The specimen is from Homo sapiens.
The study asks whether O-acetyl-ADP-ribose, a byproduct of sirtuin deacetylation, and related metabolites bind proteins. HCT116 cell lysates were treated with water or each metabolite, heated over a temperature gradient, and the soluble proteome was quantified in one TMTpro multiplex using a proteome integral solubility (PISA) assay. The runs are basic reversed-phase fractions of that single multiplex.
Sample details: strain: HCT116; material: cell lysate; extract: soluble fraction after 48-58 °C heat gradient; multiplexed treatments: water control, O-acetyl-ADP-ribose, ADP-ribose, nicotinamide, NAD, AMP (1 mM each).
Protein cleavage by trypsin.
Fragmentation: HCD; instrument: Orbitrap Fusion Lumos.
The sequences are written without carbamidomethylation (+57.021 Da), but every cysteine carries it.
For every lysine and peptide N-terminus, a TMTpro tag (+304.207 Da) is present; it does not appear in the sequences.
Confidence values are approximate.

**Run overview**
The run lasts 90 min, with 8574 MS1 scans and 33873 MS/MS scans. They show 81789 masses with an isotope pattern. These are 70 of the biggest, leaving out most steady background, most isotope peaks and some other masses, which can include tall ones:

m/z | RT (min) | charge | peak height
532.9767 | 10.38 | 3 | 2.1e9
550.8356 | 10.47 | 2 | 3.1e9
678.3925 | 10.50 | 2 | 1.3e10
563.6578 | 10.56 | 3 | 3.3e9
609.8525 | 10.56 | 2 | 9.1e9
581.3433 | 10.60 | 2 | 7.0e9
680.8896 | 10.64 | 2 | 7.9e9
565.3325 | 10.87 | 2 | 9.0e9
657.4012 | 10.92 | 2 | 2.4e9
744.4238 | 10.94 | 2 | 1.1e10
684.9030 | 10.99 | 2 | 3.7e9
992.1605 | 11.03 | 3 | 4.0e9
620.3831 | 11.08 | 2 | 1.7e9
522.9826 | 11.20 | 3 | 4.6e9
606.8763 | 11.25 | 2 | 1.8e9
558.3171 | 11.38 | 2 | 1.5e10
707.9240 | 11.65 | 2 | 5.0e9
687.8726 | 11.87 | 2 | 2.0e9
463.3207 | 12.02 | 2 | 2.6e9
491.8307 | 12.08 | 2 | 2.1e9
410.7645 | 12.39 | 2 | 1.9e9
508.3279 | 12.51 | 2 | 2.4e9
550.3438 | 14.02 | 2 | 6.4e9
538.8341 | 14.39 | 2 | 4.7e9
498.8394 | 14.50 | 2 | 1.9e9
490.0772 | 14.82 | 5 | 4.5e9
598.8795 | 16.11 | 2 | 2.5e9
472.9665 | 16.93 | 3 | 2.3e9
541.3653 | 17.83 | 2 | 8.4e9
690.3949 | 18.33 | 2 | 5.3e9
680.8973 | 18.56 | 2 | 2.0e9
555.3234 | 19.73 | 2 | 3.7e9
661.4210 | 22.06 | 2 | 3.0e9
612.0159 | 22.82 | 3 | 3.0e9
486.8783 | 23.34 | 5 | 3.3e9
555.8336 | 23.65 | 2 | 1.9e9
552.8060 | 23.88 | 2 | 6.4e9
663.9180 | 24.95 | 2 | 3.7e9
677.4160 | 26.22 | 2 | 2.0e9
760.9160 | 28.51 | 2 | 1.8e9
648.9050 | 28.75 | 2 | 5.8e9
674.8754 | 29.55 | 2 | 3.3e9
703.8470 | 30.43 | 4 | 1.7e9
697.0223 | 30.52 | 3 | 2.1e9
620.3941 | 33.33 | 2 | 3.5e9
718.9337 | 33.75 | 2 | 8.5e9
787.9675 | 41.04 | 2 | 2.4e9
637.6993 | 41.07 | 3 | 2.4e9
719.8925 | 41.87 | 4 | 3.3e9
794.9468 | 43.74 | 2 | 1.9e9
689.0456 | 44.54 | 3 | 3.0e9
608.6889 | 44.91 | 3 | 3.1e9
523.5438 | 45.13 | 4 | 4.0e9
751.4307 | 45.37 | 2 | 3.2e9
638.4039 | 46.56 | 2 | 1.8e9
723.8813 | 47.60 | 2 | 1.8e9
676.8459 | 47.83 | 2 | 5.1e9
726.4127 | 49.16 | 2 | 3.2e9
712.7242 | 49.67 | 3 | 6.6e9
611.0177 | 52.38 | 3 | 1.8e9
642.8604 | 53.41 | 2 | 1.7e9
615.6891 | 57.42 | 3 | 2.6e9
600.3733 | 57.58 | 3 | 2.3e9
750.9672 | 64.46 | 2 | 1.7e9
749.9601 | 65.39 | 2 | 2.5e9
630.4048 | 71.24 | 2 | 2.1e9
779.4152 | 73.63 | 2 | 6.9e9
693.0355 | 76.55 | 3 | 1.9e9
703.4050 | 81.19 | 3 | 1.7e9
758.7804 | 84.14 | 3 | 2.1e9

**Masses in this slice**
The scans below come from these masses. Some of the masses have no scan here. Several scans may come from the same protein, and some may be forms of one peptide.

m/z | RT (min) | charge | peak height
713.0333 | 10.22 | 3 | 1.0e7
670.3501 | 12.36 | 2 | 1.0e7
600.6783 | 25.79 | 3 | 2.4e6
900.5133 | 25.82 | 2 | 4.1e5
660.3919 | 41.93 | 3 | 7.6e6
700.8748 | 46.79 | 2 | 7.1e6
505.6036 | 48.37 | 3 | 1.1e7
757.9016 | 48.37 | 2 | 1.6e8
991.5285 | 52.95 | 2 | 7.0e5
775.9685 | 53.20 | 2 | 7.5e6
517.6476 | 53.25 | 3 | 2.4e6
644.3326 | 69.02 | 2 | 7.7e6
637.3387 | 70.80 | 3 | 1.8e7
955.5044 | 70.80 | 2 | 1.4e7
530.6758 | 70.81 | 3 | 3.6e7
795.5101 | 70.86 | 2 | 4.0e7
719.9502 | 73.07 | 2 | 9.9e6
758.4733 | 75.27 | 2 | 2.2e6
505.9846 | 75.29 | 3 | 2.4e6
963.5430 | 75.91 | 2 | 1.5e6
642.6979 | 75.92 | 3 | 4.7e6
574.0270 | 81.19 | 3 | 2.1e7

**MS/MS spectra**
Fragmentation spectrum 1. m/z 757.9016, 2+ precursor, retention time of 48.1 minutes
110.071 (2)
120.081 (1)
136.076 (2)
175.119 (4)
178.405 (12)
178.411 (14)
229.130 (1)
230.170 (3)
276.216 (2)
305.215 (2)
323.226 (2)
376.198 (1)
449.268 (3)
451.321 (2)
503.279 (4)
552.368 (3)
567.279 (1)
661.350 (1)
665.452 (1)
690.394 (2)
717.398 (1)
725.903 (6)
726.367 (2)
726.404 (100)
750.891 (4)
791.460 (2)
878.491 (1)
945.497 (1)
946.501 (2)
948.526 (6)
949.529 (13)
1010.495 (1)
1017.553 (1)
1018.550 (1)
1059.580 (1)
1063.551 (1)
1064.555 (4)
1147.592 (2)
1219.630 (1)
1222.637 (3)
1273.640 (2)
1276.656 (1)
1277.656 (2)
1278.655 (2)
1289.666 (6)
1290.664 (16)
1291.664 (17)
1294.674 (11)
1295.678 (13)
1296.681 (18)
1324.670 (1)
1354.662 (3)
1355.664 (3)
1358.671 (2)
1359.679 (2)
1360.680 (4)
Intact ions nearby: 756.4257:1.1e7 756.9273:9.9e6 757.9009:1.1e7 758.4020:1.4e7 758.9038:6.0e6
Interpretation: M[Oxidation]DASLGNLFAR
Confidence in the match: 90%
From: Protein FAM3C (FAM3C, Q92520)
Assignments: 120.081 is immonium F, 175.119 is y1, 229.130 is y2-NH3, 305.215 is tag ion, 376.198 is y3-NH3, 503.279 is b2-CH4SO, 567.279 is b2, 661.350 is b4-CH4SO, 725.903 is prec-CH4SO++, 945.497 is b7-CH4SO, 946.501 is b7-CH4SO isotope, 948.526 is y9, 1063.551 is y10

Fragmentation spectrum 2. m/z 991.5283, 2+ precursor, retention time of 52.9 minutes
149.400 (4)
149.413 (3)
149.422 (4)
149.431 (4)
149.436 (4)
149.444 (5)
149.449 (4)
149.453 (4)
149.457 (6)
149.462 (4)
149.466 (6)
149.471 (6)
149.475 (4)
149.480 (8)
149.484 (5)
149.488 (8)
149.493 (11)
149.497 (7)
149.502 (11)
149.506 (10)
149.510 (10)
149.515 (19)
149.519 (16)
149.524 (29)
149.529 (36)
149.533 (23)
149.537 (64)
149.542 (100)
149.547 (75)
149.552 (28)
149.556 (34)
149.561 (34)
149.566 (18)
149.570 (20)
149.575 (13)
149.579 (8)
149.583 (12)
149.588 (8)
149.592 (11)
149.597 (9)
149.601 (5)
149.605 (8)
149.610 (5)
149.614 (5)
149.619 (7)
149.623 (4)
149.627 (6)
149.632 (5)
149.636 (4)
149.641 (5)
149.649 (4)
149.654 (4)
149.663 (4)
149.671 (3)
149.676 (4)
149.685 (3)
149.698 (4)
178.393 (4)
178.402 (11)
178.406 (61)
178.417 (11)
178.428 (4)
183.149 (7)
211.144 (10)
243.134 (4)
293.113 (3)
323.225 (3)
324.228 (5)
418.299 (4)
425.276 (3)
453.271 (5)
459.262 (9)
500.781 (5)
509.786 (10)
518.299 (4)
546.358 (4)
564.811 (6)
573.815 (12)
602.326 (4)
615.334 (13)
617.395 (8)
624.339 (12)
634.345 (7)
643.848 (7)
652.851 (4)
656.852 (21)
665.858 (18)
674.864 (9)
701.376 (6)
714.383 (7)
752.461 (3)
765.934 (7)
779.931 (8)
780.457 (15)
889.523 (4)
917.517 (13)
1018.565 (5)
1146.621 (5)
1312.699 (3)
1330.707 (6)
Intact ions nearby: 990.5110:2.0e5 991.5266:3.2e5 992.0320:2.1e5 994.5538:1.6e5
Interpretation: LQAYHTQTTPLIEY
Confidence in the match: 85%
From: Adenylate kinase 2, mitochondrial (AK2, P54819)
Assignments: 293.113 is y2-H2O, 418.299 is b1, 546.358 is b2, 564.811 is b7-H2O++, 573.815 is b7++, 615.334 is b8-H2O++, 617.395 is b3, 624.339 is b8++, 634.345 is y5, 665.858 is b9-H2O++, 674.864 is b9++, 714.383 is b10-H2O++, 752.461 is a4, 779.931 is b11++, 780.457 is b4, 889.523 is a5, 917.517 is b5, 1018.565 is b6, 1146.621 is b7, 1330.707 is b9-H2O

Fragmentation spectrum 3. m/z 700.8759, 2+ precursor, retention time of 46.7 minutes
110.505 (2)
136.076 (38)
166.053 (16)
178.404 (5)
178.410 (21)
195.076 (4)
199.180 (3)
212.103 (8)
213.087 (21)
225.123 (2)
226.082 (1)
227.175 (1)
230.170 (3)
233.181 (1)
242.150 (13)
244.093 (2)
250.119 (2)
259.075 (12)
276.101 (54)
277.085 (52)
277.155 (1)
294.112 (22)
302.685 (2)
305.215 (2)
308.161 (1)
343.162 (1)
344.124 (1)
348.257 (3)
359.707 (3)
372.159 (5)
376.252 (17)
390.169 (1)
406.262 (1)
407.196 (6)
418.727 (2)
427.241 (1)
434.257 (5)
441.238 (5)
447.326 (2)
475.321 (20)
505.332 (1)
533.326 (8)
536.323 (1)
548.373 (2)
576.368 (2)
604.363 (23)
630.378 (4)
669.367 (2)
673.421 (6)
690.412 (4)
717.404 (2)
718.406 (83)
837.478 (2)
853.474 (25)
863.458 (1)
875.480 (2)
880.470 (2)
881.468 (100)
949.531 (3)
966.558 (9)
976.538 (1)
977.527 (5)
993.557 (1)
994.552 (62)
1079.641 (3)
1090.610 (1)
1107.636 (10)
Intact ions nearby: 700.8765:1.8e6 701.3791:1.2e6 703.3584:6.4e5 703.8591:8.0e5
Interpretation: AVENYLIQM[Oxidation]
Confidence in the match: 99%
From: Programmed cell death protein 5 (PDCD5, O14737)
Assignments: 136.076 is immonium Y, 166.053 is y1, 199.180 is LI-CO internal, 226.082 is EN-H2O internal, 227.175 is LI internal, 242.150 is IQ internal, 244.093 is EN internal, 276.101 is y2-H2O, 277.085 is y2-NH3, 277.155 is YL internal, 294.112 is y2, 305.215 is tag ion, 343.162 is VEN internal, 348.257 is a1, 376.252 is b1, 390.169 is y3-NH3, 407.196 is y3, 447.326 is a2, 475.321 is b2, 576.368 is a3, 604.363 is b3, 690.412 is a4, 718.406 is b4, 853.474 is a5, 863.458 is b5-H2O, 881.468 is b5, 966.558 is a6, 976.538 is b6-H2O, 977.527 is b6-NH3, 994.552 is b6, 1079.641 is a7, 1090.610 is b7-NH3, 1107.636 is b7

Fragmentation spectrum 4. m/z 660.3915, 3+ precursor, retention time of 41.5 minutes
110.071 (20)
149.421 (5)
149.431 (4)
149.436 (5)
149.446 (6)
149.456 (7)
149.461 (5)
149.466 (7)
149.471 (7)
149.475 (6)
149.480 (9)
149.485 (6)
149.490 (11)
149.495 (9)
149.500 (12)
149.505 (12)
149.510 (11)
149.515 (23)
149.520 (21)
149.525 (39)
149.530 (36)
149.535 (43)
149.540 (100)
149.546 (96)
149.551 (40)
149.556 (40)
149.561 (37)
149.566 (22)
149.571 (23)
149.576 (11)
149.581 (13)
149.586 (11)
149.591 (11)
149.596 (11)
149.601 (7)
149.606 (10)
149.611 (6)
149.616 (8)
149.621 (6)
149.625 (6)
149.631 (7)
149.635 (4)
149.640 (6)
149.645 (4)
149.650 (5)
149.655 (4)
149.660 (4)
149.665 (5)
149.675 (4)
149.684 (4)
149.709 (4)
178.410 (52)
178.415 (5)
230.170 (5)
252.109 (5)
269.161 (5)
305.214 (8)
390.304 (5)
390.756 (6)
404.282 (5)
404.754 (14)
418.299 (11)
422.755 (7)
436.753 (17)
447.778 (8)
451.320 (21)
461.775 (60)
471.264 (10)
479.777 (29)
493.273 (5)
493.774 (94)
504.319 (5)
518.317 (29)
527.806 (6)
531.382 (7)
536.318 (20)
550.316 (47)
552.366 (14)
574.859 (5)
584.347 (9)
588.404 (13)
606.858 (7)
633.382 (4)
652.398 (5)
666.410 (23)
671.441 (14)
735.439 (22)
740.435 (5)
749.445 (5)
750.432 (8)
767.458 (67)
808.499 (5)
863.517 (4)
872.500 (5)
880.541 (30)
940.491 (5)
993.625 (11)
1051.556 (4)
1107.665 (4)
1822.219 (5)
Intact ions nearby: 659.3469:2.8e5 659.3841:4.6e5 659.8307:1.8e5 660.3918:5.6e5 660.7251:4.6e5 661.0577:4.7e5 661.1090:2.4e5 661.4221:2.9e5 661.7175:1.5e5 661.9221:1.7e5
Interpretation: ILGM[Oxidation]HNLITNTK
Confidence in the match: 99%
From: Tropomodulin-3 (TMOD3, Q9NYL9)
Assignments: 110.071 is immonium H, 305.214 is tag ion, 390.304 is a1, 418.299 is b1, 436.753 is b5++, 451.320 is y1, 493.774 is b6++, 531.382 is b2, 550.316 is b7++, 552.366 is y2, 588.404 is b3, 606.858 is b8++, 666.410 is y3, 671.441 is b4-CH4SO, 735.439 is b4, 749.445 is y4-H2O, 750.432 is y4-NH3, 767.458 is y4, 808.499 is b5-CH4SO, 863.517 is y5-NH3, 872.500 is b5, 880.541 is y5, 993.625 is y6, 1107.665 is y7

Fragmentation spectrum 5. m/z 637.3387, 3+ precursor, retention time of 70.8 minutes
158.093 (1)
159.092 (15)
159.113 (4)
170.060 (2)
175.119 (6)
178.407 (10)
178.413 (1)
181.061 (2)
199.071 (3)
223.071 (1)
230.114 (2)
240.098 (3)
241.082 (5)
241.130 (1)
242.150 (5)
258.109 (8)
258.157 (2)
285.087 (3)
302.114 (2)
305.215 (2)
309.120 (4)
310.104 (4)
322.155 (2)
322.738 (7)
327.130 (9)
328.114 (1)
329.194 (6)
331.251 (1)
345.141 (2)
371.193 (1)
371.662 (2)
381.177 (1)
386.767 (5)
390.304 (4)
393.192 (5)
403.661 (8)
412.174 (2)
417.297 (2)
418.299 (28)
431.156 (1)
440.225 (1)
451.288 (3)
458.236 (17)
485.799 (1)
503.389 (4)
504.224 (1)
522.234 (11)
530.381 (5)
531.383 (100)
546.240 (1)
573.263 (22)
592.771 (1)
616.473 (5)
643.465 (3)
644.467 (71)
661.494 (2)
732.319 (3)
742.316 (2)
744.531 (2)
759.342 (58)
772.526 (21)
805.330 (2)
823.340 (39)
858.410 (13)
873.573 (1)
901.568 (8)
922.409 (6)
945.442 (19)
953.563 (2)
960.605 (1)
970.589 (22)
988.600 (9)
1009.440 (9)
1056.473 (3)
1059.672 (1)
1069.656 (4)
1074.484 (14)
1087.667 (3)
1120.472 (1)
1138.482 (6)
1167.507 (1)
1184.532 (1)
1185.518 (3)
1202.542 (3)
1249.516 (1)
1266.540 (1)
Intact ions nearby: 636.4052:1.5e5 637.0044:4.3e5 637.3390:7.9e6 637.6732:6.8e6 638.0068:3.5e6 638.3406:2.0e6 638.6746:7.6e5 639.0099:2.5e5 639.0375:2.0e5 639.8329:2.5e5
Interpretation: LLIQESVWDEAM[Oxidation]R
Confidence in the match: 99%
From: Aldehyde dehydrogenase family 16 member A1 (ALDH16A1, Q8IZ83)
Assignments: 158.093 is y1-NH3, 159.092 is immonium W, 175.119 is y1, 230.114 is QE-CO internal, 240.098 is QE-H2O internal, 242.150 is IQ internal, 258.109 is QE internal, 258.157 is y2-CH4SO, 302.114 is WD internal, 305.215 is tag ion, 322.155 is y2, 327.130 is QES-H2O internal, 329.194 is y3-CH4SO, 345.141 is QES internal, 371.193 is IQE internal, 390.304 is a1, 393.192 is y3, 403.661 is y6-NH3++, 412.174 is y6++, 418.299 is b1, 431.156 is WDE internal, 458.236 is y4-CH4SO, 503.389 is a2, 504.224 is y4-H2O, 522.234 is y4, 531.383 is b2, 573.263 is y5-CH4SO, 616.473 is a3, 644.467 is b3, 744.531 is a4, 759.342 is y6-CH4SO, 772.526 is b4, 805.330 is y6-H2O, 823.340 is y6, 858.410 is y7-CH4SO, 873.573 is a5, 901.568 is b5, 922.409 is y7, 945.442 is y8-CH4SO, 960.605 is a6, 970.589 is b6-H2O, 988.600 is b6, 1009.440 is y8, 1059.672 is a7, 1069.656 is b7-H2O, 1074.484 is y9-CH4SO, 1087.667 is b7, 1120.472 is y9-H2O, 1138.482 is y9, 1202.542 is y10-CH4SO, 1249.516 is y10-NH3, 1266.540 is y10

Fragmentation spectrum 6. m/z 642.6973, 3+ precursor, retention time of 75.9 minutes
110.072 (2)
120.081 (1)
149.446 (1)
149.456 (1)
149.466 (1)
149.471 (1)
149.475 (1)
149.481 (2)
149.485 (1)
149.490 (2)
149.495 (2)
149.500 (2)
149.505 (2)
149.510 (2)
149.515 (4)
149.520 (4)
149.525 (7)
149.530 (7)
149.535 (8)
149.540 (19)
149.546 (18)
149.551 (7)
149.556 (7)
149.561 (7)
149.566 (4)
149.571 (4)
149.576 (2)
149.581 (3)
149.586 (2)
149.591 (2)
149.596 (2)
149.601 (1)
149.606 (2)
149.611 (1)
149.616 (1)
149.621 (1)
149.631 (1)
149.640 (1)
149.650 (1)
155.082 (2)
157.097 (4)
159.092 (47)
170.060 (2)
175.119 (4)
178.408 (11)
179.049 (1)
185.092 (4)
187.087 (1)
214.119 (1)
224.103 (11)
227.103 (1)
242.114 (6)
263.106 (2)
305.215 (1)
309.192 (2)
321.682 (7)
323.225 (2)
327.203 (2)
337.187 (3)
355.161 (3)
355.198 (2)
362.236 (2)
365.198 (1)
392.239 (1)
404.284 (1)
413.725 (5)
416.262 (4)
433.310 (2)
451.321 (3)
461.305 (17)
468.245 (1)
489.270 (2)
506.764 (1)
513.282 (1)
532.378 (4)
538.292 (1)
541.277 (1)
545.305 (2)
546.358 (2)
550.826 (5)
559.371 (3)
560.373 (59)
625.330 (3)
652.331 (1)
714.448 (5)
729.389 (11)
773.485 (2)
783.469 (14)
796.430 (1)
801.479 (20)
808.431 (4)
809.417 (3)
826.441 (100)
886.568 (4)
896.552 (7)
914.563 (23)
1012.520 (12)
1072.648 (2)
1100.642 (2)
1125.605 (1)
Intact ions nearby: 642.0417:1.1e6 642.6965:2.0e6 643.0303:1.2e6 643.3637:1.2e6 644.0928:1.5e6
Interpretation: GVVPGSLWPSPEQLR
Confidence in the match: 99%
From: Large ribosomal subunit protein mL64 (GADD45GIP1, Q8TAE8)
Assignments: 155.082 is PG internal, 157.097 is PS-CO internal, 159.092 is immonium W, 175.119 is y1, 185.092 is PS internal, 224.103 is PGS-H2O internal, 227.103 is PE internal, 242.114 is PGS internal, 305.215 is tag ion, 321.682 is y5++, 355.161 is PEQ internal, 355.198 is PGSL internal, 362.236 is b1, 365.198 is y6++, 413.725 is y7++, 416.262 is y3, 433.310 is a2, 461.305 is b2, 468.245 is PEQL internal, 506.764 is y8++, 532.378 is a3, 541.277 is PGSLW internal, 545.305 is y4, 560.373 is b3, 625.330 is y5-NH3, 652.331 is PSPEQL internal, 714.448 is b5, 729.389 is y6, 773.485 is a6, 783.469 is b6-H2O, 801.479 is b6, 808.431 is y7-H2O, 809.417 is y7-NH3, 826.441 is y7, 886.568 is a7, 896.552 is b7-H2O, 914.563 is b7, 1012.520 is y8, 1072.648 is a8, 1100.642 is b8, 1125.605 is y9

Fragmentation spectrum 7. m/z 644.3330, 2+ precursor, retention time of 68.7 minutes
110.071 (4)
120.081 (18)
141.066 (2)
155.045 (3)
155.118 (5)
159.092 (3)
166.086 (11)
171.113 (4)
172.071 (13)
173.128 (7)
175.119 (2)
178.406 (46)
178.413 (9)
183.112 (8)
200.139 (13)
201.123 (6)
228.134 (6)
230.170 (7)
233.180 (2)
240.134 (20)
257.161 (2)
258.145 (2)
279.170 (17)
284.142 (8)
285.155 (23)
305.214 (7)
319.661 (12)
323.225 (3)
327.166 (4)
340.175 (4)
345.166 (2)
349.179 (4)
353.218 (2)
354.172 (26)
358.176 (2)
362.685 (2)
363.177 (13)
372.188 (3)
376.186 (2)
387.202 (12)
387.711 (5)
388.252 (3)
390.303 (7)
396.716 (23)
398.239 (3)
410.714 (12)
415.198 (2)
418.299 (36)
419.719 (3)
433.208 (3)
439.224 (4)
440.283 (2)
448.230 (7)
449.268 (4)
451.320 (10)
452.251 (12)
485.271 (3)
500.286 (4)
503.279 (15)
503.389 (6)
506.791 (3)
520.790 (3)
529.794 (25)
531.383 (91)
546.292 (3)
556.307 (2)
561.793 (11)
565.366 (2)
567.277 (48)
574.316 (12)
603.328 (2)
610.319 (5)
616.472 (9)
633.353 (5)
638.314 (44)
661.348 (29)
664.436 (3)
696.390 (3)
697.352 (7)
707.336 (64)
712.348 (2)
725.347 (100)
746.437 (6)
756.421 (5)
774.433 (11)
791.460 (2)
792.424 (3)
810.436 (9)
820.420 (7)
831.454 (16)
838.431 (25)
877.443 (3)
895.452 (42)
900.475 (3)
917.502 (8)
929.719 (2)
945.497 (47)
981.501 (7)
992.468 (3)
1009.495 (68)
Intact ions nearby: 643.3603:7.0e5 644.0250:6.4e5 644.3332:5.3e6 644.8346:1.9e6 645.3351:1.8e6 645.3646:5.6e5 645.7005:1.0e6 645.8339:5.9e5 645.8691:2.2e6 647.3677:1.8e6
Interpretation: M[Oxidation]DASLGNLF
Confidence in the match: 99%
From: Protein FAM3C (FAM3C, Q92520)
Assignments: 120.081 is immonium F, 166.086 is y1, 240.134 is SLG-H2O internal, 258.145 is SLG internal, 279.170 is y2, 285.155 is LGN internal, 305.214 is tag ion, 372.188 is SLGN internal, 376.186 is y3-NH3, 398.239 is LGNL internal, 433.208 is y4-NH3, 452.251 is b1, 503.279 is b2-CH4SO, 546.292 is y5-NH3, 567.277 is b2, 574.316 is b3-CH4SO, 610.319 is a3, 638.314 is b3, 661.348 is b4-CH4SO, 697.352 is a4, 707.336 is b4-H2O, 725.347 is b4, 774.433 is b5-CH4SO, 810.436 is a5, 820.420 is b5-H2O, 831.454 is b6-CH4SO, 838.431 is b5, 877.443 is b6-H2O, 895.452 is b6, 945.497 is b7-CH4SO, 981.501 is a7, 992.468 is b7-NH3, 1009.495 is b7

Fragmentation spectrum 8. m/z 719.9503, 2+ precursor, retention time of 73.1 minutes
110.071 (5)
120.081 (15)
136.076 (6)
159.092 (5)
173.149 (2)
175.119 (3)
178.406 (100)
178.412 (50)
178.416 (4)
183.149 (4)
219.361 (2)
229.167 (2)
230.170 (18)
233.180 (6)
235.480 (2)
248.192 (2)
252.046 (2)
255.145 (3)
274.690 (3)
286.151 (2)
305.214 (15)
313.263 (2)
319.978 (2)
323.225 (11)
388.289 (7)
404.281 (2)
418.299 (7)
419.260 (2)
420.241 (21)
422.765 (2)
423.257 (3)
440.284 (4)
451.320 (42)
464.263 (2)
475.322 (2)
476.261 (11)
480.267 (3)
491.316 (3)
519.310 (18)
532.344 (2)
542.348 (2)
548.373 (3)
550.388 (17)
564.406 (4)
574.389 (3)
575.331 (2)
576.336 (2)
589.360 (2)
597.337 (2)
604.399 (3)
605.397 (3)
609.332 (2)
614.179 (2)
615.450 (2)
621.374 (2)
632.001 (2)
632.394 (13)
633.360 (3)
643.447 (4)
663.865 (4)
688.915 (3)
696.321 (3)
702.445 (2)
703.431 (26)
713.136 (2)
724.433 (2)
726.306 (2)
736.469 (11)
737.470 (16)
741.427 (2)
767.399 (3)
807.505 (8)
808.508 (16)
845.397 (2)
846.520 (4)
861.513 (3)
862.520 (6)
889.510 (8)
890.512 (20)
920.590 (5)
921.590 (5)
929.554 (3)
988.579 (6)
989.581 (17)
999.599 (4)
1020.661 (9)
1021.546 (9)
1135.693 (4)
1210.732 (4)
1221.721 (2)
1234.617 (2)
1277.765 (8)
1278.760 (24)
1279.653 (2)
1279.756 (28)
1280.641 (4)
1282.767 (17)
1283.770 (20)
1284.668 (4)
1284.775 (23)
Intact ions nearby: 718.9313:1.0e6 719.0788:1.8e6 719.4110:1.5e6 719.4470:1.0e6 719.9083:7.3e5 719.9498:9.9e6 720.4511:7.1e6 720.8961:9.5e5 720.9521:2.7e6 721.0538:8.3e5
Interpretation: DVLAWVK
Confidence in the match: 99%
From: HUWE1-associated protein modifying stress responses 1 (HAPSTR1, Q14CZ0)
Assignments: 159.092 is immonium W, 305.214 is tag ion, 420.241 is b1, 451.320 is y1, 491.316 is a2, 519.310 is b2, 550.388 is y2, 604.399 is a3, 632.394 is b3, 703.431 is b4, 736.469 is y3, 807.505 is y4, 861.513 is a5, 889.510 is b5, 920.590 is y5, 921.590 is y5 isotope, 988.579 is b6

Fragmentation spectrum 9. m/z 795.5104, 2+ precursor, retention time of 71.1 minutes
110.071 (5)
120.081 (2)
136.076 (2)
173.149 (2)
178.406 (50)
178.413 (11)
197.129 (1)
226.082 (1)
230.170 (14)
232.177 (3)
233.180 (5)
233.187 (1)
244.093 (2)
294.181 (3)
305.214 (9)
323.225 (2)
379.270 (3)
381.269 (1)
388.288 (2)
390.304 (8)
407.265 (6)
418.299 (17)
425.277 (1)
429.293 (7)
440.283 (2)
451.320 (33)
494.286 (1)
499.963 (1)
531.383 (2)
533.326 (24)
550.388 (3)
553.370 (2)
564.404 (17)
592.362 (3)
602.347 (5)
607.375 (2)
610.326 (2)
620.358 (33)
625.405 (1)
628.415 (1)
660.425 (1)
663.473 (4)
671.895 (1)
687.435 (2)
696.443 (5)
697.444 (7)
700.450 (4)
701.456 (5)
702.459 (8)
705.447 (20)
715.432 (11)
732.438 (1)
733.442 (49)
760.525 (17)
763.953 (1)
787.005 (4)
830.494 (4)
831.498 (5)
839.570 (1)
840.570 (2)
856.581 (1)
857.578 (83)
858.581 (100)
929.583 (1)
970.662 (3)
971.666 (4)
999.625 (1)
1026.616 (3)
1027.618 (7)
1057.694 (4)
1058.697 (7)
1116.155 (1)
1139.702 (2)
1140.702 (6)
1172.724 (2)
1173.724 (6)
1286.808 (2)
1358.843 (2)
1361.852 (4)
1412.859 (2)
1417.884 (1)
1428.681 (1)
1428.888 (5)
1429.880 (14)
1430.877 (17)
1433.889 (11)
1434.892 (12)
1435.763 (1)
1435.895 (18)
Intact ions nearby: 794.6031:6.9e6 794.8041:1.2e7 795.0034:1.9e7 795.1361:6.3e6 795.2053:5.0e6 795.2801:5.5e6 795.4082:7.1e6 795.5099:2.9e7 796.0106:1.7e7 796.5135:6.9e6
Interpretation: LDSLPPVIK
Confidence in the match: 99%
From: Nucleoporin Nup37 (NUP37, Q8NFH4)
Assignments: 197.129 is PV internal, 294.181 is PPV internal, 305.214 is tag ion, 390.304 is a1, 407.265 is LPPV internal, 418.299 is b1, 429.293 is y5++, 451.320 is y1, 533.326 is b2, 564.404 is y2, 592.362 is a3, 602.347 is b3-H2O, 620.358 is b3, 663.473 is y3, 705.447 is a4, 715.432 is b4-H2O, 733.442 is b4, 760.525 is y4, 830.494 is b5, 857.578 is y5, 970.662 is y6, 1026.616 is b7, 1057.694 is y7, 1139.702 is b8, 1172.724 is y8

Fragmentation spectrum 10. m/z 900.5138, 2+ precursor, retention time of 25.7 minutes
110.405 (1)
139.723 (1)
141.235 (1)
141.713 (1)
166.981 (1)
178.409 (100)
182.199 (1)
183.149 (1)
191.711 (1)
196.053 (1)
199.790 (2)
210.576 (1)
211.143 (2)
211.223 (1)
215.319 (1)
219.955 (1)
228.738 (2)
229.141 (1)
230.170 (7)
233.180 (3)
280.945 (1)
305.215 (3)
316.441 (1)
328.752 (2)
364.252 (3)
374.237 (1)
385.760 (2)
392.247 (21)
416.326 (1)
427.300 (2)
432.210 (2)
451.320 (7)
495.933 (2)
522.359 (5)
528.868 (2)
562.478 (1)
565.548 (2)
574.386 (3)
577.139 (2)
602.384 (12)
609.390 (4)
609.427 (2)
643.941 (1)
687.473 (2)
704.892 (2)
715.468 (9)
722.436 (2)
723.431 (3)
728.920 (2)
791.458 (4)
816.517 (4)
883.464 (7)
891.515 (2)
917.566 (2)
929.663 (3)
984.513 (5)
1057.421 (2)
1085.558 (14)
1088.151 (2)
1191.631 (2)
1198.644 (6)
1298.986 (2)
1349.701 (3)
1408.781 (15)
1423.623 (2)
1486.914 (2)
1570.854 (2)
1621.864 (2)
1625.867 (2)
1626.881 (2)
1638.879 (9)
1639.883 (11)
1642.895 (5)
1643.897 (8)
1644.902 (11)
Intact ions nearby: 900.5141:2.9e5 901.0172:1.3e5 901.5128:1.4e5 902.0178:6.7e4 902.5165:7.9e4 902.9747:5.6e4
Interpretation: SPIITTCNSAK
Confidence in the match: 99%
From: Isoform 3 of Serine-rich coiled-coil domain-containing protein 2 (CCSER2, Q9H7U1-3)
Assignments: 305.215 is tag ion, 364.252 is a1, 392.247 is b1, 451.320 is y1, 522.359 is y2, 574.386 is a3, 602.384 is b3, 609.390 is y3, 687.473 is a4, 704.892 is y10++, 715.468 is b4, 723.431 is y4, 816.517 is b5, 883.464 is y5, 891.515 is prec-H2O++, 917.566 is b6, 984.513 is y6, 1085.558 is y7, 1191.631 is b8, 1198.644 is y8, 1349.701 is b10, 1408.781 is y10

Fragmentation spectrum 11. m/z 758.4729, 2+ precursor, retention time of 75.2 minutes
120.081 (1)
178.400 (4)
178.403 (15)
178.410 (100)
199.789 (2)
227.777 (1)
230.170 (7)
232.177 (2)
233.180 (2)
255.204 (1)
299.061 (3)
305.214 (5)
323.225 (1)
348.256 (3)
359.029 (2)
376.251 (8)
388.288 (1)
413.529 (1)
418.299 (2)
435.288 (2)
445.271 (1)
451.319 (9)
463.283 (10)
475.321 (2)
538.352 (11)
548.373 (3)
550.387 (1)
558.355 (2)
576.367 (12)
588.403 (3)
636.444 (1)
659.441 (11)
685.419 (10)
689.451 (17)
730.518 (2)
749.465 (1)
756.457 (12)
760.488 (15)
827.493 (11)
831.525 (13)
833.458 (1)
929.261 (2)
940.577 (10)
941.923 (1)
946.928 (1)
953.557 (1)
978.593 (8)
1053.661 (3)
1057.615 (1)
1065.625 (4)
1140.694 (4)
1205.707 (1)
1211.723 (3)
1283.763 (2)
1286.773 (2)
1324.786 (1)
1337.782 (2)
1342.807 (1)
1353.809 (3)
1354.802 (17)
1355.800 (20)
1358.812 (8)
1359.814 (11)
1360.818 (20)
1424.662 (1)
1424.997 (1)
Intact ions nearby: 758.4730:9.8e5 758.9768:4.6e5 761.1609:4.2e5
Interpretation: ASILAAFSK
Confidence in the match: 99%
From: Adenylate kinase 2, mitochondrial (AK2, P54819)
Assignments: 120.081 is immonium F, 305.214 is tag ion, 348.256 is a1, 376.251 is b1, 435.288 is a2, 445.271 is b2-H2O, 451.319 is y1, 463.283 is b2, 538.352 is y2, 548.373 is a3, 558.355 is b3-H2O, 576.367 is b3, 685.419 is y3, 689.451 is b4, 749.465 is prec-H2O++, 756.457 is y4, 760.488 is b5, 827.493 is y5, 831.525 is b6, 940.577 is y6, 978.593 is b7, 1053.661 is y7, 1065.625 is b8, 1140.694 is y8

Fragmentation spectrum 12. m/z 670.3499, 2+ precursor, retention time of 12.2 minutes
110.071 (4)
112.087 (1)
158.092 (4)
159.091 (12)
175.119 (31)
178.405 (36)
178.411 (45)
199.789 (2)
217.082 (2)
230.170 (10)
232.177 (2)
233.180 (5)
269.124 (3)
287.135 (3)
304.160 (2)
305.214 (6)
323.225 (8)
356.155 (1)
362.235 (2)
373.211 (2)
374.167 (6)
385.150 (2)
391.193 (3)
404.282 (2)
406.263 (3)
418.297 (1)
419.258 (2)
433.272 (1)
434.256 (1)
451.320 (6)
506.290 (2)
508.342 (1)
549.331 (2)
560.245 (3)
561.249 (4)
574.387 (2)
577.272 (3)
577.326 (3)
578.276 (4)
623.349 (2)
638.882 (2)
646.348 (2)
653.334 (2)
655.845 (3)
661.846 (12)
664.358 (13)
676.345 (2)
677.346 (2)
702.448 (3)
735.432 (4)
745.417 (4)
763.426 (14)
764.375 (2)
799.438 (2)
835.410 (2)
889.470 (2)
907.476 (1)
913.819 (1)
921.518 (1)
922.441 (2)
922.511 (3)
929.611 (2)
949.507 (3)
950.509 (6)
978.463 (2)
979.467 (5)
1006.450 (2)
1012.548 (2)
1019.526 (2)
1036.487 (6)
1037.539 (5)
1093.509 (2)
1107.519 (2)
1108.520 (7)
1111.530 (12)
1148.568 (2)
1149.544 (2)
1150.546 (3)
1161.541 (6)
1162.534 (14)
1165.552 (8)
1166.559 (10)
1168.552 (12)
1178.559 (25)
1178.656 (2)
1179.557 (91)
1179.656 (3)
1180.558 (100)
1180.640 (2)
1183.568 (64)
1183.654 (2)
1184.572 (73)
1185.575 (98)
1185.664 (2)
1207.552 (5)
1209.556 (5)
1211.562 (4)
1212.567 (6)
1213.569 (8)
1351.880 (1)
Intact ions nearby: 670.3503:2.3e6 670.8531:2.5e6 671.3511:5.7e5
Interpretation: GGSASVWSER
Confidence in the match: 90%
From: Aldehyde dehydrogenase family 16 member A1 (ALDH16A1, Q8IZ83)
Assignments: 112.087 is immonium R-NH3, 158.092 is y1-NH3, 159.091 is immonium W, 175.119 is y1, 287.135 is y2-NH3, 304.160 is y2, 305.214 is tag ion, 362.235 is b1, 374.167 is y3-NH3, 391.193 is y3, 419.258 is b2, 506.290 is b3, 549.331 is a4, 560.245 is y4-NH3, 577.272 is y4, 577.326 is b4, 646.348 is b5-H2O, 664.358 is b5, 676.345 is y5, 735.432 is a6, 745.417 is b6-H2O, 763.426 is b6, 949.507 is b7, 978.463 is y9

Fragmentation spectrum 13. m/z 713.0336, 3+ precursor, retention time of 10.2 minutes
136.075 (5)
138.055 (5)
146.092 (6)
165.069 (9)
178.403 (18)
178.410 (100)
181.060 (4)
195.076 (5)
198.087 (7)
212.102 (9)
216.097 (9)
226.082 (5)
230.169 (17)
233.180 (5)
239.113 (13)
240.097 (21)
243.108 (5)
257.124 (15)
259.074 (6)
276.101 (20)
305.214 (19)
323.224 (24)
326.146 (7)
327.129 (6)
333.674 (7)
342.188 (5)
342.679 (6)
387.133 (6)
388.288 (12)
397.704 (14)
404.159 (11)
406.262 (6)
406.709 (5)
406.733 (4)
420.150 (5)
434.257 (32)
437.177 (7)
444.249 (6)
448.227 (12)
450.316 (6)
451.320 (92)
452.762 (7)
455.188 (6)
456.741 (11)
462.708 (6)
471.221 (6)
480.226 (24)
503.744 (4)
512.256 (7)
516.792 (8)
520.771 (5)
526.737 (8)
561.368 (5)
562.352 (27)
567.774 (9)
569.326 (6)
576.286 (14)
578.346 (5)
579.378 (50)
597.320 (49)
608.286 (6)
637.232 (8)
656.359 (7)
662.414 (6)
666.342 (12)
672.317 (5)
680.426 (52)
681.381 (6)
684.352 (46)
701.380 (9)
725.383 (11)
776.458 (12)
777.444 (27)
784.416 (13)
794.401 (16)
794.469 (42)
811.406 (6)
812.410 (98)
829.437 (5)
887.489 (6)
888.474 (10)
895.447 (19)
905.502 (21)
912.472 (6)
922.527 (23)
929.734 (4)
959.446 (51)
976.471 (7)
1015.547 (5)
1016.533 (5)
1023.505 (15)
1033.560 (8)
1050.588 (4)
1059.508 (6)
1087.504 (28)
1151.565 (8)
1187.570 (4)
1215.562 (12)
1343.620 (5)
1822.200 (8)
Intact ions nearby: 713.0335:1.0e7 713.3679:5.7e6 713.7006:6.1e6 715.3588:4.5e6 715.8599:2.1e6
Interpretation: EYSQM[Oxidation]QQQNTQK
Confidence in the match: 99%
From: PHD finger protein 10 (PHF10, Q8WUB8)
Assignments: 136.075 is immonium Y, 198.087 is SQ-H2O internal, 216.097 is SQ internal, 243.108 is QN internal, 257.124 is QQ internal, 276.101 is QM[Oxidation] internal, 305.214 is tag ion, 404.159 is QM[Oxidation]Q internal, 406.262 is a1, 434.257 is b1, 451.320 is y1, 452.762 is y5-H2O++, 516.792 is y6-H2O++, 561.368 is y2-H2O, 562.352 is y2-NH3, 569.326 is a2, 579.378 is y2, 597.320 is b2, 656.359 is a3, 662.414 is y3-H2O, 666.342 is b3-H2O, 680.426 is y3, 684.352 is b3, 776.458 is y4-H2O, 777.444 is y4-NH3, 784.416 is a4, 794.401 is b4-H2O, 794.469 is y4, 812.410 is b4, 895.447 is b5-CH4SO, 905.502 is y5-NH3, 922.527 is y5, 959.446 is b5, 1023.505 is b6-CH4SO, 1033.560 is y6-NH3, 1050.588 is y6, 1059.508 is a6, 1087.504 is b6, 1151.565 is b7-CH4SO, 1187.570 is a7, 1215.562 is b7, 1343.620 is b8

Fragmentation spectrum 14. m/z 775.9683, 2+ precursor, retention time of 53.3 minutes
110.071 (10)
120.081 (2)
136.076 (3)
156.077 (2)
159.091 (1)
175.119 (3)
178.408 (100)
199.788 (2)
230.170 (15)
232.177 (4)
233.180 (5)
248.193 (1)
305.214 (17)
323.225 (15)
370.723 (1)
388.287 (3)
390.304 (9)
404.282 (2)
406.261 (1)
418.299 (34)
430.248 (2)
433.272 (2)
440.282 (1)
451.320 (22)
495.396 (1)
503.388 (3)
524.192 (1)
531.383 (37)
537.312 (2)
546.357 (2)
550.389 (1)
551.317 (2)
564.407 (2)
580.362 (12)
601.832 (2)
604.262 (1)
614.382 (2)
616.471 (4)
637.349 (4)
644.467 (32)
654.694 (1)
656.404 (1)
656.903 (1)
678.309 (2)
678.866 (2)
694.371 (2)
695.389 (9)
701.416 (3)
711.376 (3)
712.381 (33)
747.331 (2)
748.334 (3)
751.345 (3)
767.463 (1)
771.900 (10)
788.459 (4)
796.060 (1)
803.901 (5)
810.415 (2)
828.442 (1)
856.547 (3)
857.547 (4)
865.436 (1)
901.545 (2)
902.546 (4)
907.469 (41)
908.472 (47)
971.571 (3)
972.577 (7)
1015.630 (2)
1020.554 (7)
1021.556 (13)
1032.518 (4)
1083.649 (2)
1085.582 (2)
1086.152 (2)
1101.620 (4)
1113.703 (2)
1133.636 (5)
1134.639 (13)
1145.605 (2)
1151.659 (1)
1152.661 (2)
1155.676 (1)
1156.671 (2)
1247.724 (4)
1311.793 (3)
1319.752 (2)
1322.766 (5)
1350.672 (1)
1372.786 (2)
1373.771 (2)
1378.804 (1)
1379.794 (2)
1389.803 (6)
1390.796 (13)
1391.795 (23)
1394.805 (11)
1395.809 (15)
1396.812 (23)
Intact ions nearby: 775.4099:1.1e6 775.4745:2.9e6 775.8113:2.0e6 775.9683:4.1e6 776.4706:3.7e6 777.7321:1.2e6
Interpretation: LLLPDDEK
Confidence in the match: 99%
From: Phosphatidylinositide phosphatase SAC2 (INPP5F, Q9Y2H2)
Assignments: 305.214 is tag ion, 390.304 is a1, 418.299 is b1, 451.320 is y1, 503.388 is a2, 531.383 is b2, 580.362 is y2, 616.471 is a3, 644.467 is b3, 695.389 is y3, 810.415 is y4, 856.547 is b5, 907.469 is y5, 908.472 is y5 isotope, 971.571 is b6, 1020.554 is y6, 1133.636 is y7

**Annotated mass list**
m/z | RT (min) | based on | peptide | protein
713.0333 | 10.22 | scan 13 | EYSQM[Oxidation]QQQNTQK | PHF10
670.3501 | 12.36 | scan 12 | GGSASVWSER | ALDH16A1
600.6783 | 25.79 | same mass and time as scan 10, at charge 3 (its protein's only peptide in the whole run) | SPIITTCNSAK | CCSER2 (rests on one peptide)
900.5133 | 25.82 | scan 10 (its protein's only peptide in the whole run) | SPIITTCNSAK | CCSER2 (rests on one peptide)
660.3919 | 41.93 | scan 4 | ILGM[Oxidation]HNLITNTK | TMOD3
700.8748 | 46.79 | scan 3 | AVENYLIQM[Oxidation] | PDCD5
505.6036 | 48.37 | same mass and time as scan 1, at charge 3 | M[Oxidation]DASLGNLFAR | FAM3C
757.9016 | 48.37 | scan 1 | M[Oxidation]DASLGNLFAR | FAM3C
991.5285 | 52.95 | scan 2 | LQAYHTQTTPLIEY | AK2
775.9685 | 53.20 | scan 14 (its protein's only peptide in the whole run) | LLLPDDEK | INPP5F (rests on one peptide)
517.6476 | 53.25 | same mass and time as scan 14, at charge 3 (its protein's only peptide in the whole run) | LLLPDDEK | INPP5F (rests on one peptide)
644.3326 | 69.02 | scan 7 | M[Oxidation]DASLGNLF | FAM3C
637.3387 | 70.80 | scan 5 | LLIQESVWDEAM[Oxidation]R | ALDH16A1
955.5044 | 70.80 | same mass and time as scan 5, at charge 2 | LLIQESVWDEAM[Oxidation]R | ALDH16A1
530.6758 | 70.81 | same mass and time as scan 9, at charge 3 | LDSLPPVIK | NUP37
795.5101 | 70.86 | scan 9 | LDSLPPVIK | NUP37
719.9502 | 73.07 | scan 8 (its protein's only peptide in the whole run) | DVLAWVK | HAPSTR1 (rests on one peptide)
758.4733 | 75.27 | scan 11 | ASILAAFSK | AK2
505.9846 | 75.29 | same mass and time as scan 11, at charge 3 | ASILAAFSK | AK2
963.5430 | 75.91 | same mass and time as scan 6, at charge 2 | GVVPGSLWPSPEQLR | GADD45GIP1
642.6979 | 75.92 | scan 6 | GVVPGSLWPSPEQLR | GADD45GIP1
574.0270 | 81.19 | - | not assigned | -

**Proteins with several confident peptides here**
- Scans 1 and 7: 2 peptides of Protein FAM3C (FAM3C, Q92520). These scans cover residues 31-41 of its 227 residues.
- Scans 2 and 11: 2 peptides of Adenylate kinase 2, mitochondrial (AK2, P54819). These scans cover residues 187-200 and 221-229 of its 239 residues.
- Scans 5 and 12: 2 peptides of Aldehyde dehydrogenase family 16 member A1 (ALDH16A1, Q8IZ83). These scans cover residues 309-321 and 425-434 of its 802 residues.